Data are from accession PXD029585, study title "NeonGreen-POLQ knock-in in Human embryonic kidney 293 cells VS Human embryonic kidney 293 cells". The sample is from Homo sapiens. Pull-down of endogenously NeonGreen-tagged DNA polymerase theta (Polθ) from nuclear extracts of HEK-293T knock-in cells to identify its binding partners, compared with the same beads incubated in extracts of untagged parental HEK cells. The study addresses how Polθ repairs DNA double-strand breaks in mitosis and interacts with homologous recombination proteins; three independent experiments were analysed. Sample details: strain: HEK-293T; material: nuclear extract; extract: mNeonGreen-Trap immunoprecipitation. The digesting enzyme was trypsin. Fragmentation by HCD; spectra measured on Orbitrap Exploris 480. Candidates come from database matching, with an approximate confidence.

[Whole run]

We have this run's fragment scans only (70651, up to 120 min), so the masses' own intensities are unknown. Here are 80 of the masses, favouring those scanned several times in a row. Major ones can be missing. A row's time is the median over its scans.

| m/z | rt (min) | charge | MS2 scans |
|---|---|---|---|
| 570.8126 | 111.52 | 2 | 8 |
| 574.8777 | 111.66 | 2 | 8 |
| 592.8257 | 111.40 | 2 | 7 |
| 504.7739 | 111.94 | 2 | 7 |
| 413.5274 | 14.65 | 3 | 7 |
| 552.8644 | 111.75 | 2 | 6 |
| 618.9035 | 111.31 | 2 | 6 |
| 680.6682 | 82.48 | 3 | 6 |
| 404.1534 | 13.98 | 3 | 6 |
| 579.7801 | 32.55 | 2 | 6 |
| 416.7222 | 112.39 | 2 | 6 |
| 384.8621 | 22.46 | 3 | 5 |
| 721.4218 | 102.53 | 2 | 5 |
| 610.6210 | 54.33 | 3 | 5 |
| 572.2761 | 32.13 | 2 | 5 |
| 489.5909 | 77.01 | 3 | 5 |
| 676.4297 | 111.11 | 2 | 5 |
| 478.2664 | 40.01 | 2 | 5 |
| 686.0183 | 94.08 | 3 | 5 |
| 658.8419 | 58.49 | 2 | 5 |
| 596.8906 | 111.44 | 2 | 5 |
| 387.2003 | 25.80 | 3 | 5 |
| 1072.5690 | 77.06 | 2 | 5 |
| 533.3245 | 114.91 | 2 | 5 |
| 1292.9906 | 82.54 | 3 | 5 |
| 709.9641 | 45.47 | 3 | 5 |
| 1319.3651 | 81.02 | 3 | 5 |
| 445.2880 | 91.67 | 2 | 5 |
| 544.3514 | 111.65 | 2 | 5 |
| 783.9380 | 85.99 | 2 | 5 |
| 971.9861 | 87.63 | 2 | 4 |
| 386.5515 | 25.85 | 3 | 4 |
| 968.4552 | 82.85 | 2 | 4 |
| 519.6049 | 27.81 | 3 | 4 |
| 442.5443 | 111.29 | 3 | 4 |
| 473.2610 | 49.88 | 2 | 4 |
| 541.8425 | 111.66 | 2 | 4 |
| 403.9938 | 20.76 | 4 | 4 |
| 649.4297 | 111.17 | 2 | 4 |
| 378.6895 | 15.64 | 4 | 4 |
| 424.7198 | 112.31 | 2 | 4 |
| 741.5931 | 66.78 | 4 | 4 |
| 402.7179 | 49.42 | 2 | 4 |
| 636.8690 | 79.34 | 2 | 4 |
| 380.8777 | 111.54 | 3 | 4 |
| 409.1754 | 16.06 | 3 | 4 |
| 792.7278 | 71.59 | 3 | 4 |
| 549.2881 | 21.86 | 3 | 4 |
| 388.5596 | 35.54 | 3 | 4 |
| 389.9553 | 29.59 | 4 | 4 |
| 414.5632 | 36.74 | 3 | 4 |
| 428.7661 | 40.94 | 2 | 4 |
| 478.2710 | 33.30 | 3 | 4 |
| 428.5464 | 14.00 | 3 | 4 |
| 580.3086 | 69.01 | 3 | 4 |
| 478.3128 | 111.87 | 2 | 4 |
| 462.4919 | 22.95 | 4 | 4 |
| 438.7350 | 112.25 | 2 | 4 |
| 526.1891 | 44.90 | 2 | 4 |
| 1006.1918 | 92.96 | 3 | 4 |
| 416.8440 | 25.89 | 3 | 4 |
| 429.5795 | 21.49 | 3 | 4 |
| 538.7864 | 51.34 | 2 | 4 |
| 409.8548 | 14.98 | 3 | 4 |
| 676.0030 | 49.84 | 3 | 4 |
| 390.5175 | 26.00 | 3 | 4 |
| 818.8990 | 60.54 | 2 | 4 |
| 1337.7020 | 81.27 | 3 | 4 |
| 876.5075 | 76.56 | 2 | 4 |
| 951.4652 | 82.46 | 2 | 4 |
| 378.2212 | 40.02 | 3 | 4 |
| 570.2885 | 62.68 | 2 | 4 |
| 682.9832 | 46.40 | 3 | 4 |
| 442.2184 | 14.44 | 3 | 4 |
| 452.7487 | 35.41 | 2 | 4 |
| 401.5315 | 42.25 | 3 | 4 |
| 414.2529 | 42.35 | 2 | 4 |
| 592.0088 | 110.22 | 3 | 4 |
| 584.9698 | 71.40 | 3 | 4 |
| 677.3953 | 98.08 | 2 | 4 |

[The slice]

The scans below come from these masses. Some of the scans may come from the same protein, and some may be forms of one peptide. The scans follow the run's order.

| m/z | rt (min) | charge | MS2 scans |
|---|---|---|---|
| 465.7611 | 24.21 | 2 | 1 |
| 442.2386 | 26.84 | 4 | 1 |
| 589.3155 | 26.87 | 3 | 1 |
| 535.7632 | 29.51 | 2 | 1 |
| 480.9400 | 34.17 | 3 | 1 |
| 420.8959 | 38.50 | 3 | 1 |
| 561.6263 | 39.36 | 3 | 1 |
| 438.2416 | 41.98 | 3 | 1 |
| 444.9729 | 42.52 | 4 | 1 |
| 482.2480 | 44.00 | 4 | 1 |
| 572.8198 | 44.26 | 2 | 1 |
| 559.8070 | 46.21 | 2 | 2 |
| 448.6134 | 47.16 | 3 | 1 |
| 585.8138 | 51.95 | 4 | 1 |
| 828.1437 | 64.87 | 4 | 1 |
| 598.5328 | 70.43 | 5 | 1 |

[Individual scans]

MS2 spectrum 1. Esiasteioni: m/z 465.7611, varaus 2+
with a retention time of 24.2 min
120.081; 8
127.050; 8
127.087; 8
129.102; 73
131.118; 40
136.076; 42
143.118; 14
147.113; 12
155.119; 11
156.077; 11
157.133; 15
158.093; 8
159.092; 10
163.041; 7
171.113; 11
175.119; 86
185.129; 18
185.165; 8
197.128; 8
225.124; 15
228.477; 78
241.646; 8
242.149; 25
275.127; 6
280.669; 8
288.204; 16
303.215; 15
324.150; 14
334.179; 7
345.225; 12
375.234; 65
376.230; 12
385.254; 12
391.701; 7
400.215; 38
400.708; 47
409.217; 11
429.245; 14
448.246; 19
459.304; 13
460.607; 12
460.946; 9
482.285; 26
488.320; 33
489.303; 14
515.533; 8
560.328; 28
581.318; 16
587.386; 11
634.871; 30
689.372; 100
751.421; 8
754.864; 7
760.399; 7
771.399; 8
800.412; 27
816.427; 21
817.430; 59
Interpreted peaks: 175.119: y1 +R; 303.215: y2 +K; 560.328: y4 +AW; 280.669: y4(2+); 689.372: y5 +E; 817.430: y6 +Q; 409.217: y6(2+); 242.149: b2 +IQ; 158.093: y1-NH3; 400.215: y6-H2O(2+); 400.708: y6-NH3(2+); 225.124: b2-NH3; 159.092: immonium W
Candidate sequences:
* IQEAWKR (0.90)

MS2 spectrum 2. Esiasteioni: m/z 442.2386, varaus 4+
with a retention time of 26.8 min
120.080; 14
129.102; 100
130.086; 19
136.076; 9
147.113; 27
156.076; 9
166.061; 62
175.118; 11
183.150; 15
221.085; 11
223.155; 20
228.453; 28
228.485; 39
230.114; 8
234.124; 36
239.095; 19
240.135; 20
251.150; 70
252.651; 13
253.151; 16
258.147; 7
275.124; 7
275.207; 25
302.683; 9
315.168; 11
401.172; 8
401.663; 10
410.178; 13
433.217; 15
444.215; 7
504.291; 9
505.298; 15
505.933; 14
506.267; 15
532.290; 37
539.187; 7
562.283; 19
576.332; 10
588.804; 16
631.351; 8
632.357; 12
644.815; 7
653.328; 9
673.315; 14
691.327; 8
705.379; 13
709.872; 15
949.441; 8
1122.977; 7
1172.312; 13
Interpreted peaks: 147.113: y1 +K; 275.207: y2 +K; 505.298: y4 +TE; 253.151: y4(2+); 576.332: y5 +A; 705.379: y6 +E; 949.441: y8 +DE; 588.804: y10(2+) +KV; 653.328: y11(2+) +E; 709.872: y12(2+) +L; 505.933: y13(3+) +P; 251.150: b2 +IH; 129.102: y1-H2O; 130.086: y1-NH3; 644.815: y11-NH3(2+); 223.155: a2; 506.267: y13(3+) 13C
Candidate sequences:
* IHPLEKVDEEATEKK (0.99)

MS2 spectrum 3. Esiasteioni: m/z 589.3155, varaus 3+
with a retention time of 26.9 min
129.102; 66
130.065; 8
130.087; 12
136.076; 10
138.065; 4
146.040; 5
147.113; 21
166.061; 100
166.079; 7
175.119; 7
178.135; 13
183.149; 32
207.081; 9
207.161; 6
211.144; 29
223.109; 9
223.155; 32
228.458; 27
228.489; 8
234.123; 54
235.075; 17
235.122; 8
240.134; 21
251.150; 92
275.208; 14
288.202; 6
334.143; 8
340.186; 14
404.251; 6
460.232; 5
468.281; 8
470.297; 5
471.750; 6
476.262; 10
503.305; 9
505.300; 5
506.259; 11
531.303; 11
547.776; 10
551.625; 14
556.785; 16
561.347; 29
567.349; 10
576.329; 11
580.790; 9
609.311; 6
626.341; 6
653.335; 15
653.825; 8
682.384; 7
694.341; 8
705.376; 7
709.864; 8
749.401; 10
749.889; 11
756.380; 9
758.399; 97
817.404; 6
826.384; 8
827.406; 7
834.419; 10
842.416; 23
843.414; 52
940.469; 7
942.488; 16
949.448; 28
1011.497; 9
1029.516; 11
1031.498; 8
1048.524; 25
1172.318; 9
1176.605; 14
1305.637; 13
The same neutral mass as scan 2, in a different charge state and at about the same time. Recurring here: that scan's y1, y2, y4, y5, y6, y8, y11(2+) and y12(2+).
Interpreted peaks: 147.113: y1 +K; 275.208: y2 +K; 404.251: y3 +E; 505.300: y4 +T; 576.329: y5 +A; 705.376: y6 +E; 834.419: y7 +E; 949.448: y8 +D; 1048.524: y9 +V; 1176.605: y10 +K; 1305.637: y11 +E; 653.335: y11(2+); 709.864: y12(2+) +L; 758.399: y13(2+) +P; 551.625: y14(3+) +H; 251.150: b2 +IH; 129.102: y1-H2O; 130.087: y1-NH3; 817.404: y7-NH3; 1031.498: y9-NH3; 749.401: y13-H2O(2+); 749.889: y13-NH3(2+); 223.155: a2; 340.186: internal PLE; 468.281: internal PLEK; 470.297: internal LEKV; 567.349: internal PLEKV
Candidate sequences:
* IHPLEKVDEEATEKK (0.99)

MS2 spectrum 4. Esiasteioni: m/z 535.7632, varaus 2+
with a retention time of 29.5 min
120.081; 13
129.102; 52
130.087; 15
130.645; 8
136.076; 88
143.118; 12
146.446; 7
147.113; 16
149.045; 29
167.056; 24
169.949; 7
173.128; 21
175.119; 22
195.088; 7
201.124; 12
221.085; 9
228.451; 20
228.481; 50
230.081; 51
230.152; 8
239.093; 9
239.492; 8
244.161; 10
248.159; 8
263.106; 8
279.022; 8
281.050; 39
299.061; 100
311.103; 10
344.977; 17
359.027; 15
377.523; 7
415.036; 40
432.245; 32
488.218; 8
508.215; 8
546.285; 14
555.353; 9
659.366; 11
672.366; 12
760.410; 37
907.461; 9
Interpreted peaks: 147.113: y1 +K; 248.159: y2 +T; 432.245: y4 +PS; 546.285: y5 +N; 659.366: y6 +L; 760.410: y7 +T; 907.461: y8 +M[Oxidation]; 311.103: b2 +YM[Oxidation]; 129.102: y1-H2O; 130.087: y1-NH3; 230.152: y2-H2O; 136.076: immonium Y
Candidate sequences:
* YM[Oxidation]TLNPSTK (0.99)

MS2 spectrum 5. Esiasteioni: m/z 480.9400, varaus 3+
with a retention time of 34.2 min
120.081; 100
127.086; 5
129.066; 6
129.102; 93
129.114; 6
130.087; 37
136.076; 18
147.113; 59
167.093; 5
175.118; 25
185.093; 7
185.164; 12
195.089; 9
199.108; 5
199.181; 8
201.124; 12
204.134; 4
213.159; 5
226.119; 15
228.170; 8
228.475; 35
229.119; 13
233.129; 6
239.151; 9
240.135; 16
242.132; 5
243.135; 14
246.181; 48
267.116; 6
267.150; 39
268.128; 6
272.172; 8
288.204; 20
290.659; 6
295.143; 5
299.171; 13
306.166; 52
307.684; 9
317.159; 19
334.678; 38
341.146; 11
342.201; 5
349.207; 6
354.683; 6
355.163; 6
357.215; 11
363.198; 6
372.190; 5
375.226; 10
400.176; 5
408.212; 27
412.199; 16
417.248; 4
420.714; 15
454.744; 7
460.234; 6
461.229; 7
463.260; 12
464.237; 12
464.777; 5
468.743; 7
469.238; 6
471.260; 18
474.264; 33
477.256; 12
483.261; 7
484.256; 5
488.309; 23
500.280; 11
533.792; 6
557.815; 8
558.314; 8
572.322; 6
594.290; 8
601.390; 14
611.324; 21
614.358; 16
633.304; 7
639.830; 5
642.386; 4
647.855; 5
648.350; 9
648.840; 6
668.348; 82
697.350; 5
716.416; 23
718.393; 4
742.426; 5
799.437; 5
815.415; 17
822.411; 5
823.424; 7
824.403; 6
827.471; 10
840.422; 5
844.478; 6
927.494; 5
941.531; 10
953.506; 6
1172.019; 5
Interpreted peaks: 147.113: y1 +K; 246.181: y2 +V; 375.226: y3 +E; 488.309: y4 +L; 601.390: y5 +I; 716.416: y6 +D; 844.478: y7 +Q; 941.531: y8 +P; 500.280: b4; 299.171: b5(2+) +P; 363.198: b6(2+) +Q; 840.422: b7 +D; 420.714: b7(2+); 953.506: b8 +I; 477.256: b8(2+); 647.855: b11(2+) +LEV; 129.102: y1-H2O; 130.087: y1-NH3; 228.170: y2-H2O; 357.215: y3-H2O; 648.350: y11-NH3(2+); 239.151: b2-H2O; 240.135: b2-NH3; 120.081: b2-H2O(2+); 483.261: b4-NH3; 242.132: b4-NH3(2+); 290.659: b5-NH3(2+); 354.683: b6-NH3(2+); 822.411: b7-H2O; 412.199: b7-NH3(2+); 468.743: b8-NH3(2+); 341.146: internal DPQ; 342.201: internal DIL; 372.190: internal QKD; 469.238: internal QKDP
Candidate sequences:
* KQKDPQDILEVK (0.99)

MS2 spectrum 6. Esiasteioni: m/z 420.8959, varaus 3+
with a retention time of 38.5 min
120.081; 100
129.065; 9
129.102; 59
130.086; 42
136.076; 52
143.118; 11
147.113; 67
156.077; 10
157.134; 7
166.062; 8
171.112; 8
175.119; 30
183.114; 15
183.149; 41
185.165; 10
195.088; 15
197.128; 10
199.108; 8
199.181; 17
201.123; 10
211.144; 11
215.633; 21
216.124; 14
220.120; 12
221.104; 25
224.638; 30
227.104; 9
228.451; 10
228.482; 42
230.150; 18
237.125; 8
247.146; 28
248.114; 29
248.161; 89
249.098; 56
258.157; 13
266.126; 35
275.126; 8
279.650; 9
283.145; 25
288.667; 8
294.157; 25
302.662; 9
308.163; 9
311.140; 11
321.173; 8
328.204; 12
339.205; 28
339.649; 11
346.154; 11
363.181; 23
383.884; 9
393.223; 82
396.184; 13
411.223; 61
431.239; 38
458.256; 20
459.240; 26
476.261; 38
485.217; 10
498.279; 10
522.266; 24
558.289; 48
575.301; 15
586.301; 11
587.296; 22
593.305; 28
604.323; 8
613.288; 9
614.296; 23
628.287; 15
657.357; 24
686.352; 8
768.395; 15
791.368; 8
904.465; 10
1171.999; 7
Interpreted peaks: 147.113: y1 +K; 248.161: y2 +T; 411.223: y3 +Y; 558.289: y4 +F; 279.650: y4(2+); 657.357: y5 +V; 498.279: y8(2+) +PIQ; 266.126: b2 +QH; 363.181: b3 +P; 476.261: b4 +I; 604.323: b5 +Q; 302.662: b5(2+); 129.102: y1-H2O; 130.086: y1-NH3; 230.150: y2-H2O; 768.395: y6-NH3; 248.114: b2-H2O; 249.098: b2-NH3; 346.154: b3-NH3; 458.256: b4-H2O; 459.240: b4-NH3; 586.301: b5-H2O; 587.296: b5-NH3; 686.352: b6-NH3; 183.149: internal PI-CO; 211.144: internal PI; 247.146: internal VF; 283.145: internal FY-CO; 311.140: internal FY; 339.205: internal PIQ; 120.081: immonium F; 136.076: immonium Y
Candidate sequences:
* QHPIQVFYTK (0.99)

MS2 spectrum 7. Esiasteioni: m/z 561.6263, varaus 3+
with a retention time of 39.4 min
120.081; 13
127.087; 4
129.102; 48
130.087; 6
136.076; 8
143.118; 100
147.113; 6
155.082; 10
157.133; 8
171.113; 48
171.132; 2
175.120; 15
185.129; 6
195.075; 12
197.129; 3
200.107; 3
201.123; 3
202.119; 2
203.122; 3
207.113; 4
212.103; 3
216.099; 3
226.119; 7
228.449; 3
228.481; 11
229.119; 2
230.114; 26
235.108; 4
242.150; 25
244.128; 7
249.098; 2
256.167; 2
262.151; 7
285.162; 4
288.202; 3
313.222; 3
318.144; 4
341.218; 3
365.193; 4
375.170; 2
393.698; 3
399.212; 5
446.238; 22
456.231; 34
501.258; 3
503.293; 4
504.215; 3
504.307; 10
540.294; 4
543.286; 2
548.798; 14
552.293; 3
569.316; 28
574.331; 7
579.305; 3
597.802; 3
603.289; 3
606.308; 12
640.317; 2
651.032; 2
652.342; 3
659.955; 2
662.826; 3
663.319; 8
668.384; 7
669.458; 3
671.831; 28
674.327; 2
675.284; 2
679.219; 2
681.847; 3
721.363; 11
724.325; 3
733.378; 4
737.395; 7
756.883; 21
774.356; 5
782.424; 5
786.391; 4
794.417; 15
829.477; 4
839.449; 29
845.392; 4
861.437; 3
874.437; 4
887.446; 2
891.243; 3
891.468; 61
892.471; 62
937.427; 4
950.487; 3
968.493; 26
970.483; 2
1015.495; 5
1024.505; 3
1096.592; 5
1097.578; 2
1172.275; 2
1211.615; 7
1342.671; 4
Interpreted peaks: 175.120: y1 +R; 262.151: y2 +S; 399.212: y3 +H; 200.107: y3(2+); 456.231: y4 +G; 569.316: y5 +L; 285.162: y5(2+); 668.384: y6 +V; 782.424: y7 +N; 839.449: y8 +G; 968.493: y9 +E; 1096.592: y10 +K; 548.798: y10(2+); 1211.615: y11 +D; 606.308: y11(2+); 671.831: y12(2+) +M; 721.363: y13(2+) +V; 756.883: y14(2+) +A; 171.113: b2 +GI; 242.150: b3 +A; 341.218: b4 +V; 1015.495: b10; 552.293: y5-NH3; 950.487: y9-H2O; 597.802: y11-NH3(2+); 662.826: y12-H2O(2+); 663.319: y12-NH3(2+); 143.118: a2; 313.222: a4; 157.133: internal IA-CO; 185.129: internal IA; 244.128: internal DK; 375.170: internal MDK; 504.215: internal MDKE
Candidate sequences:
* GIAVMDKEGNVLGHSR (0.99)

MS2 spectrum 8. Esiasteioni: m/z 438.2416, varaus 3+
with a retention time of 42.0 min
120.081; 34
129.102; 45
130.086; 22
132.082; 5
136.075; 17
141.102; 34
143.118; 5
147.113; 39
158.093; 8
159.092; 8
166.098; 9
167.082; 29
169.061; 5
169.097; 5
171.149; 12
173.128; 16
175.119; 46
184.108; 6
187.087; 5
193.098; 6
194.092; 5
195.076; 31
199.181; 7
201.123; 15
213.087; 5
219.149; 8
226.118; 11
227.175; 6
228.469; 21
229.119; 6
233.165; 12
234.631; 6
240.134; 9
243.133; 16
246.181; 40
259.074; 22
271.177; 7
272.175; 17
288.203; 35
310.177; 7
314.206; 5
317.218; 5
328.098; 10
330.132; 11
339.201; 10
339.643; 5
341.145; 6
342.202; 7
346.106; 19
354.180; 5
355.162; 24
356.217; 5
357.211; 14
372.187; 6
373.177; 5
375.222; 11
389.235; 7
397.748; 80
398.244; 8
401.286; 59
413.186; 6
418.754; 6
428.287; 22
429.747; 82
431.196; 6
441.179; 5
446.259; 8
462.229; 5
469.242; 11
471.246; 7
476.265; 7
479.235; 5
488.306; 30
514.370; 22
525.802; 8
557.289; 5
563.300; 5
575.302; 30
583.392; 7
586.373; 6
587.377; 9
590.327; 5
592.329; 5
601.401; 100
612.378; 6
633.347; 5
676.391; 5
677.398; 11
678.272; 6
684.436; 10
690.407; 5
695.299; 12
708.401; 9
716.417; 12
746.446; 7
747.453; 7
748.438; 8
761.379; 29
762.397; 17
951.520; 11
Against scan 5, this peptide measures about 128.10 Da lighter. The peaks in common include scan 5's y1, y2, y3, y4 and y6. Moved by the same mass: scan 5's b4 to 372.187 (b3 here).
Interpreted peaks: 147.113: y1 +K; 246.181: y2 +V; 375.222: y3 +E; 488.306: y4 +L; 716.417: y6 +DI; 372.187: b3 +QKD; 469.242: b4 +P; 129.102: y1-H2O; 130.086: y1-NH3; 357.211: y3-H2O; 240.134: b2-NH3; 120.081: b2-H2O(2+); 354.180: b3-H2O; 355.162: b3-NH3; 226.118: b4-H2O(2+); 695.299: b6-NH3; 341.145: internal DPQ; 342.202: internal DIL; 356.217: internal ILE; 471.246: internal DILE
Candidate sequences:
* QKDPQDILEVK (0.99)
Likely co-fragmented peptide: LWEEAVK, 2+, precursor 437.74. Ions: 317.218: y3; 446.259: y4; 575.302: y5; 761.379: y6

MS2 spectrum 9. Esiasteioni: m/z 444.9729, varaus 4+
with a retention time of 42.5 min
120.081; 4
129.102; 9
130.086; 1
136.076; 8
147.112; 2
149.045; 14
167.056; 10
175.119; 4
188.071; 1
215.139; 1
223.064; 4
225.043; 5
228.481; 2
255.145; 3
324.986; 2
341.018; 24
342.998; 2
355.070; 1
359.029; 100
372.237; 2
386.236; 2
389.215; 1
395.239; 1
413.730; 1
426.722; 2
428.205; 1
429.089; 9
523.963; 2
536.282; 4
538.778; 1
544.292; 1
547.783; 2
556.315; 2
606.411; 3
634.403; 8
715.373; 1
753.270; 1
Interpreted peaks: no assignments
Candidate sequences: no peptide assigned

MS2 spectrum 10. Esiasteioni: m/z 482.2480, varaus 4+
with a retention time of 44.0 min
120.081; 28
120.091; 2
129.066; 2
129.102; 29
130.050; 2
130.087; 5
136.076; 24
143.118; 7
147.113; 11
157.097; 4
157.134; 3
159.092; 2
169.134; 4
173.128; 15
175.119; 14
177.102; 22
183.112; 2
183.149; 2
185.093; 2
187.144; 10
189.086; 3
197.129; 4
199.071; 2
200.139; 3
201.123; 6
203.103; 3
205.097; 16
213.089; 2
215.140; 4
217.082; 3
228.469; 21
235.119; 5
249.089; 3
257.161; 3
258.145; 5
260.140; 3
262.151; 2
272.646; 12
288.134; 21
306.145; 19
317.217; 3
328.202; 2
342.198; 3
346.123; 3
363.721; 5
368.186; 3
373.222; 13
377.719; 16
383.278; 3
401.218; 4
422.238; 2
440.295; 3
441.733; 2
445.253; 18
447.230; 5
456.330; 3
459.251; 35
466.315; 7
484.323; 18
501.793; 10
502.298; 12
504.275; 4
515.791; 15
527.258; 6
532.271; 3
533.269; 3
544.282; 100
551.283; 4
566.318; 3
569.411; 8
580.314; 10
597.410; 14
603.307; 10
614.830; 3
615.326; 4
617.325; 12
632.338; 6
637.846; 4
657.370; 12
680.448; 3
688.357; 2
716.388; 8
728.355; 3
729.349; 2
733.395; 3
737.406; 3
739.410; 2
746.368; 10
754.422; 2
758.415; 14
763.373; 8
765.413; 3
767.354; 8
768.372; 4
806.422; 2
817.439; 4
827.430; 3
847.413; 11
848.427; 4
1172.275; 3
Interpreted peaks: 147.113: y1 +K; 422.238: y3 +FQ; 551.283: y4 +E; 767.354: y6 +SE; 342.198: b5(2+); 228.469: b5(3+); 754.422: b6 +A; 377.719: b6(2+); 459.251: b7(2+) +Y; 515.791: b8(2+) +L; 580.314: b9(2+) +E; 688.357: b11(2+) +SE; 129.102: y1-H2O; 130.087: y1-NH3; 257.161: y2-H2O; 258.145: y2-NH3; 533.269: y4-H2O; 737.406: b6-NH3; 614.830: b10-H2O(2+); 346.123: internal ESE; 120.081: immonium F; 136.076: immonium Y; 615.326: b10-H2O(2+) 13C
Candidate sequences:
* RREQLAYLESEEFQK (0.99)
Likely co-fragmented peptide: GFTLPSNAR, 2+, precursor 481.76. Ions: 175.119: y1; 205.097: b2; 306.145: b3; 447.230: y4; 544.282: y5; 657.370: y6; 758.415: y7

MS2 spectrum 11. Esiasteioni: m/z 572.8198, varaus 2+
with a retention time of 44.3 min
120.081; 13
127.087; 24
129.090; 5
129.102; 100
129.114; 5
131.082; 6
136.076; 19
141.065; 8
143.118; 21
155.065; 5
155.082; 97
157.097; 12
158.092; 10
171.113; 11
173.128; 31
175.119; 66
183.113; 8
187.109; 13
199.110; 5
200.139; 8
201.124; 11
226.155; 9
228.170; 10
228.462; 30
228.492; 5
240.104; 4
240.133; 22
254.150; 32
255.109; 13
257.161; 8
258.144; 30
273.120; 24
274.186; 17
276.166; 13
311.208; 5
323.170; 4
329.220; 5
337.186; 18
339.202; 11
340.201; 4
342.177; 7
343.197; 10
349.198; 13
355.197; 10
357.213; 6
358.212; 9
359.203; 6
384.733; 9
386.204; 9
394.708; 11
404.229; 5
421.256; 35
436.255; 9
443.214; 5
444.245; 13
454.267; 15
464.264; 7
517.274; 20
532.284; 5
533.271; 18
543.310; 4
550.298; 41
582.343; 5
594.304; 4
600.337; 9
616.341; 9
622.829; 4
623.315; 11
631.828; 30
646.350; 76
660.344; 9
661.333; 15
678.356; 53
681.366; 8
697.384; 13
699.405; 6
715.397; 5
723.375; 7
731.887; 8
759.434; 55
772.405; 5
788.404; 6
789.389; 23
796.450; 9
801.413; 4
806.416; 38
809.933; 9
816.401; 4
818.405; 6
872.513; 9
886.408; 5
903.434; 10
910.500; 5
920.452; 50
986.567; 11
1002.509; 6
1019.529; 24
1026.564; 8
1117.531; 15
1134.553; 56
Interpreted peaks: 175.119: y1 +R; 276.166: y2 +T; 533.271: y4 +QE; 646.350: y5 +I; 759.434: y6 +I; 872.513: y7 +L; 986.567: y8 +N; 273.120: b3 +GTN; 386.204: b4 +L; 158.092: y1-NH3; 141.065: b2-H2O; 255.109: b3-H2O; 131.082: a2; 358.212: a4; 129.114: immonium R
Candidate sequences:
* GTNLIIQETR (0.99)
Likely co-fragmented peptide: PGVTVKDVNQQEFVR, 3+, precursor 572.64. Ions: 155.082: b2; 254.150: b3; 274.186: y2; 355.197: b4; 421.256: y3; 454.267: b5; 550.298: y4; 678.356: y5; 697.384: b7; 806.416: y6; 910.500: b9; 920.452: y7; 1019.529: y8; 1134.553: y9

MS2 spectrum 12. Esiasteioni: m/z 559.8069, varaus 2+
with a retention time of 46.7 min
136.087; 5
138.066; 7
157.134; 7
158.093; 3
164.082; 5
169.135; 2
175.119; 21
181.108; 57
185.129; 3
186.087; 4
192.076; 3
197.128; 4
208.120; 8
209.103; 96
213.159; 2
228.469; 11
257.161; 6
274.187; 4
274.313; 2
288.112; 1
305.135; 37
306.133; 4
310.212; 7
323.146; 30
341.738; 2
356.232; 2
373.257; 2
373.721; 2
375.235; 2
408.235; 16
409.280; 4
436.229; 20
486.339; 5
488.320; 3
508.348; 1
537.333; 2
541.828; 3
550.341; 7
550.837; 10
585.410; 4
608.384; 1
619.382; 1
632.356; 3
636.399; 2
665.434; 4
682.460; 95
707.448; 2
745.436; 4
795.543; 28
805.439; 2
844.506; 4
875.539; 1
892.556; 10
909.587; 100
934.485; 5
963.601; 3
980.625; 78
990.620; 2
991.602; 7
Interpreted peaks: 175.119: y1 +R; 375.235: y3 +IS; 488.320: y4 +I; 805.439: y7 +TTD; 934.485: y8 +E; 185.129: b2 +AI; 158.093: y1-NH3; 157.134: a2
Candidate sequences:
* AIETTDIISR (0.45)
* something else (0.55)

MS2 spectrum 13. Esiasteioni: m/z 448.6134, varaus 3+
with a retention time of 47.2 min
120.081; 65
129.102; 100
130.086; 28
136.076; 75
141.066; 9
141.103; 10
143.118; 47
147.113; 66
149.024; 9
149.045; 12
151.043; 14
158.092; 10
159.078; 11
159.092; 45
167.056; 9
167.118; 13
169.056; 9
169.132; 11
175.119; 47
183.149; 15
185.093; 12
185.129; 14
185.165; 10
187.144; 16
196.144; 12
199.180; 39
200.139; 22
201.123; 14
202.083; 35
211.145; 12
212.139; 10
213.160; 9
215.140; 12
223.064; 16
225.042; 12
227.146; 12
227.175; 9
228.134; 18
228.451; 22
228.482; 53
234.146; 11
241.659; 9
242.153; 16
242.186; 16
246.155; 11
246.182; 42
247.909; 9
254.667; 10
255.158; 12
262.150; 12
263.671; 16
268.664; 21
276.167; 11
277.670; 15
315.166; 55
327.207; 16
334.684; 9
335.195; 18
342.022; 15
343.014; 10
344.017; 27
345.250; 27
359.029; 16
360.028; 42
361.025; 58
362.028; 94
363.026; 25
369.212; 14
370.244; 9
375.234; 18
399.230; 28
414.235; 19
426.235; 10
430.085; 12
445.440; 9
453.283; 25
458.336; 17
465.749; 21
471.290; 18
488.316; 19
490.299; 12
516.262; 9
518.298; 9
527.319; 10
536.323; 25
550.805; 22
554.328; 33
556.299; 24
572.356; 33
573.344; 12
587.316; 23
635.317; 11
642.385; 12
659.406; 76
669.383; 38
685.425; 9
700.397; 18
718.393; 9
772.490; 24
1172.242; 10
Interpreted peaks: 147.113: y1 +K; 246.182: y2 +V; 345.250: y3 +V; 458.336: y4 +L; 659.406: y6 +SN; 772.490: y7 +L; 242.186: b2 +KI; 370.244: b3 +Q; 471.290: b4 +T; 685.425: b6 +TL; 129.102: y1-H2O; 130.086: y1-NH3; 642.385: y6-NH3; 453.283: b4-H2O; 227.146: b4-H2O(2+); 554.328: b5-H2O; 277.670: b5-H2O(2+)
Candidate sequences:
* KIQTTLSNLVVK (0.99)

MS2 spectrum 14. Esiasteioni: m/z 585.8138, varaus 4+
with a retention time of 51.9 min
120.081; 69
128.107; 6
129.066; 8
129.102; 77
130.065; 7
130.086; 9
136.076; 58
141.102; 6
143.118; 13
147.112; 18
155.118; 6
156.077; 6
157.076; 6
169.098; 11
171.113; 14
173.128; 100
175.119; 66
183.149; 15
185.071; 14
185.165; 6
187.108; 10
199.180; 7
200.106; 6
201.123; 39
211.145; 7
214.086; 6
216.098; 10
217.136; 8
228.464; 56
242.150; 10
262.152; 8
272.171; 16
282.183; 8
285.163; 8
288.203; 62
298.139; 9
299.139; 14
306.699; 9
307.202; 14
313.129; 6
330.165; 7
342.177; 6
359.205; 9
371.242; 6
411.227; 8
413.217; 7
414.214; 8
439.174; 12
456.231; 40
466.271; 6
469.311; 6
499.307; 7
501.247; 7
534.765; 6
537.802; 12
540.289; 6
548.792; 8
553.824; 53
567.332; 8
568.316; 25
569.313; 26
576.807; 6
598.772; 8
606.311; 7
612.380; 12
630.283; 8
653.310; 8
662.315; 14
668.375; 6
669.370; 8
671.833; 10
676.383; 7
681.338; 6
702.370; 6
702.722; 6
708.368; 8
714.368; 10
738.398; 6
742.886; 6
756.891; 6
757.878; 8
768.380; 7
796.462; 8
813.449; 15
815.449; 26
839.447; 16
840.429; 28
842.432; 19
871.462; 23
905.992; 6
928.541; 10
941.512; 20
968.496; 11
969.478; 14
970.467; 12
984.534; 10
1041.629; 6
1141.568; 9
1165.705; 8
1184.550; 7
Compared with scan 7, the neutral mass is about 657.37 Da heavier. The peaks in common include that scan's y5(2+), y6, y8, y9, y10(2+), y11(2+), y12(2+) and y14(2+).
Interpreted peaks: 175.119: y1 +R; 262.152: y2 +S; 200.106: y3(2+) +H; 456.231: y4 +G; 569.313: y5 +L; 285.163: y5(2+); 668.375: y6 +V; 839.447: y8 +GN; 968.496: y9 +E; 548.792: y10(2+) +K; 606.311: y11(2+) +D; 671.833: y12(2+) +M; 756.891: y14(2+) +AV; 905.992: y17(2+) +KGI; 201.123: b2 +SL; 330.165: b3 +E; 411.227: y8-H2O(2+); 540.289: y10-NH3(2+); 742.886: b14-NH3(2+); 173.128: a2; 242.150: internal GIA
Candidate sequences:
* SLESIKGIAVMDKEGNVLGHSR (0.99)

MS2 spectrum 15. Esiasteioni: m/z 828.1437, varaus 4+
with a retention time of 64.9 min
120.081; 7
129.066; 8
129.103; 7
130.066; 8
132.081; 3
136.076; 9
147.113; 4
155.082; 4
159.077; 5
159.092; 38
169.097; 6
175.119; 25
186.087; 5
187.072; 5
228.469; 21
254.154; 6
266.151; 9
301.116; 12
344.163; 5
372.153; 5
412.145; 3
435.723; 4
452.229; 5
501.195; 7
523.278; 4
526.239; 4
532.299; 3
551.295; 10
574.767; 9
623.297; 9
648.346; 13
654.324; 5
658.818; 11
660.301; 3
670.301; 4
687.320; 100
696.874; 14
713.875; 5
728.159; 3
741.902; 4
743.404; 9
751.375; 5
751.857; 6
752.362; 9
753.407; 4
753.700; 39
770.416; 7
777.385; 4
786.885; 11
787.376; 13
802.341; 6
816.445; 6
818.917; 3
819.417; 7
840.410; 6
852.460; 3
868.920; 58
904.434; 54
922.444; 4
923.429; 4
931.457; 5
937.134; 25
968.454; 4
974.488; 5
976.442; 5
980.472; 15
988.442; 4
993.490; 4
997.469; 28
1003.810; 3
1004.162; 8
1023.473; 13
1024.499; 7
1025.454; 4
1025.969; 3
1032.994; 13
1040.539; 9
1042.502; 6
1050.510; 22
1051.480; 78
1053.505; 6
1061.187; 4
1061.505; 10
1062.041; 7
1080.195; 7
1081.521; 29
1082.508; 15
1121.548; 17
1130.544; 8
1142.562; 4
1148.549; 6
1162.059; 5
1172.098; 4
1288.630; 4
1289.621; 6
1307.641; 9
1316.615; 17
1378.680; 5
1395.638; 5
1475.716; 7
Interpreted peaks: 175.119: y1 +R; 687.320: y5; 344.163: y5(2+); 802.341: y6 +D; 988.442: y7 +W; 1395.638: y12; 840.410: y15(2+) +GAR; 868.920: y16(2+) +G; 904.434: y17(2+) +A; 997.469: y18(2+) +W; 1032.994: y19(2+) +A; 1081.521: y20(2+) +P; 753.700: y21(3+) +P; 937.134: y26(3+); 1003.810: y28(3+) +AE; 1061.187: y30(3+) +GD; 1080.195: y31(3+) +G; 129.066: b2 +AG; 186.087: b3 +G; 301.116: b4 +D; 372.153: b5 +A; 501.195: b6 +E; 922.444: b10; 1051.480: b11 +E; 526.239: b11(2+); 1148.549: b12 +P; 574.767: b12(2+); 623.297: b13(2+) +P; 1316.615: b14 +A; 658.818: b14(2+); 751.857: b15(2+) +W; 787.376: b16(2+) +A; 670.301: y5-NH3; 1024.499: y19-NH3(2+); 1121.548: y21-NH3(2+); 1130.544: b12-H2O; 1288.630: a14; 155.082: internal PG; 159.077: internal DA-CO; 169.097: internal PA; 187.072: internal DA; 266.151: internal PPA; 452.229: internal PPAW; 551.295: internal PRPAE; 648.346: internal PRPAEP; 159.092: immonium W; 752.362: b15(2+) 13C
Candidate sequences:
* AGGDAEPRPAEPPAWAGGARPGPGVWDPNWDR (0.99)

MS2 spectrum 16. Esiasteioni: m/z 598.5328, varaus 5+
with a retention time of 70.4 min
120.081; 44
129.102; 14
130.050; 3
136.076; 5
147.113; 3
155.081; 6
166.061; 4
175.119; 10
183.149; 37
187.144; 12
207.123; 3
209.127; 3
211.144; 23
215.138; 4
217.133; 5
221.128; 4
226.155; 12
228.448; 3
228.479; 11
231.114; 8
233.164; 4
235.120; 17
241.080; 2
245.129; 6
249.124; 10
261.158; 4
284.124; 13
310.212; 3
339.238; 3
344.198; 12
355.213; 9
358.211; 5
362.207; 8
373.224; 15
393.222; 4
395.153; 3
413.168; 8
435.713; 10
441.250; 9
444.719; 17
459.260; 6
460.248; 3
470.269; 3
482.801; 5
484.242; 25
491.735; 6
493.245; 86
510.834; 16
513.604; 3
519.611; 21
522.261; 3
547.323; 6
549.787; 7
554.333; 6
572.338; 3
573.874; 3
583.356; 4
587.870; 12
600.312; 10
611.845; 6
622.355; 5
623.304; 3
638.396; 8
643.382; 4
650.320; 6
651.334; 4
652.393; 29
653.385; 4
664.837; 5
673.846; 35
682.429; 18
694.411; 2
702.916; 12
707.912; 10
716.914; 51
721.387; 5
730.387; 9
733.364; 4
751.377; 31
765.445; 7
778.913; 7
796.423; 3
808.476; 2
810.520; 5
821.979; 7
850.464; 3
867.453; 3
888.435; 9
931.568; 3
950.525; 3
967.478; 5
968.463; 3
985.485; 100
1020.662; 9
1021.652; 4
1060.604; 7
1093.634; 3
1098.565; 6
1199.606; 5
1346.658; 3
Interpreted peaks: 175.119: y1 +R; 393.222: y3 +AF; 522.261: y4 +E; 650.320: y5 +Q; 751.377: y6 +T; 888.435: y7 +H; 444.719: y7(2+); 985.485: y8 +P; 493.245: y8(2+); 1098.565: y9 +I; 549.787: y9(2+); 1199.606: y10 +T; 600.312: y10(2+); 673.846: y11(2+) +F; 730.387: y12(2+) +L; 778.913: y13(2+) +P; 519.611: y13(3+); 226.155: b2 +KP; 373.224: b3 +F; 470.269: b4 +P; 583.356: b5 +L; 682.429: b6 +V; 810.520: b7 +K; 1020.662: b9 +PL; 510.834: b9(2+); 587.870: b11(2+) +PG; 652.393: b12(2+) +E; 716.914: b13(2+) +E; 765.445: b14(2+) +P; 821.979: b15(2+) +L; 733.364: y6-H2O; 435.713: y7-H2O(2+); 967.478: y8-H2O; 968.463: y8-NH3; 484.242: y8-H2O(2+); 664.837: y11-H2O(2+); 721.387: y12-H2O(2+); 209.127: b2-NH3; 355.213: b3-H2O; 643.382: b12-H2O(2+); 707.912: b13-H2O(2+); 155.081: internal PG; 183.149: internal PL-CO; 187.144: internal TI-CO; 207.123: internal PH-CO; 211.144: internal PL; 215.138: internal TI; 217.133: internal PF-CO; 221.128: internal FT-CO; 231.114: internal FT-H2O; 233.164: internal LF-CO; 235.120: internal PH; 245.129: internal PF; 249.124: internal FT; 261.158: internal LF; 284.124: internal PGE; 310.212: internal PLV; 339.238: internal KPL; 344.198: internal LFT-H2O; 358.211: internal FPL; 362.207: internal LFT; 413.168: internal PGEE; 459.260: internal PLFT; 554.333: internal PFPLV; 623.304: internal PLPGEE; 120.081: immonium F
Candidate sequences:
* KPFPLVKPLPGEEPLFTIPHTQEAFR (0.99)

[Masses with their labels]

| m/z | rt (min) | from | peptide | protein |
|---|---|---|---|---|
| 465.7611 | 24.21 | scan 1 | IQEAWKR | SFXN4 |
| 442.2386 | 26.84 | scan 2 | IHPLEKVDEEATEKK | BAZ1B |
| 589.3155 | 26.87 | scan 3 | IHPLEKVDEEATEKK | BAZ1B |
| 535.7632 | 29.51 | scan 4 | YM[Oxidation]TLNPSTK | BAZ1B |
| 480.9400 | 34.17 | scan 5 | KQKDPQDILEVK | MCM10 |
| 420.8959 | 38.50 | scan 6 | QHPIQVFYTK | DHX33 |
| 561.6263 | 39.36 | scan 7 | GIAVMDKEGNVLGHSR | SFXN4 |
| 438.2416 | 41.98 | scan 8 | QKDPQDILEVK | MCM10 |
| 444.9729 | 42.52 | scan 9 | unknown | - |
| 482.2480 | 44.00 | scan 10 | RREQLAYLESEEFQK | MCM10 |
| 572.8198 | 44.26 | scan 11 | GTNLIIQETR | MCM10 |
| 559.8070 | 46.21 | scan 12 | AIETTDIISR (only a guess) | PGAM5, if the peptide is right |
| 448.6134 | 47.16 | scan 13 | KIQTTLSNLVVK | MCM10 |
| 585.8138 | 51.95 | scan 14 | SLESIKGIAVMDKEGNVLGHSR | SFXN4 |
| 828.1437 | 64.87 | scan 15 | AGGDAEPRPAEPPAWAGGARPGPGVWDPNWDR | PGAM5 |
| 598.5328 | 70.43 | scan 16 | KPFPLVKPLPGEEPLFTIPHTQEAFR | BAZ1B |

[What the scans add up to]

- Scans 1, 7 and 14: 3 peptides of Sideroflexin-4 (SFXN4, Q6P4A7). These scans cover residues 85-91 and 218-239 of its 337 residues.
- Scans 2, 3, 4 and 16: 3 peptides of Tyrosine-protein kinase BAZ1B (BAZ1B, Q9UIG0). These scans cover residues 8-33, 137-151 and 298-306 of its 1483 residues.
- Scans 5, 8, 10, 11 and 13: 5 peptides of Protein MCM10 homolog (MCM10, Q7L590). These scans cover residues 482-503, 684-695 and 719-733 of its 875 residues.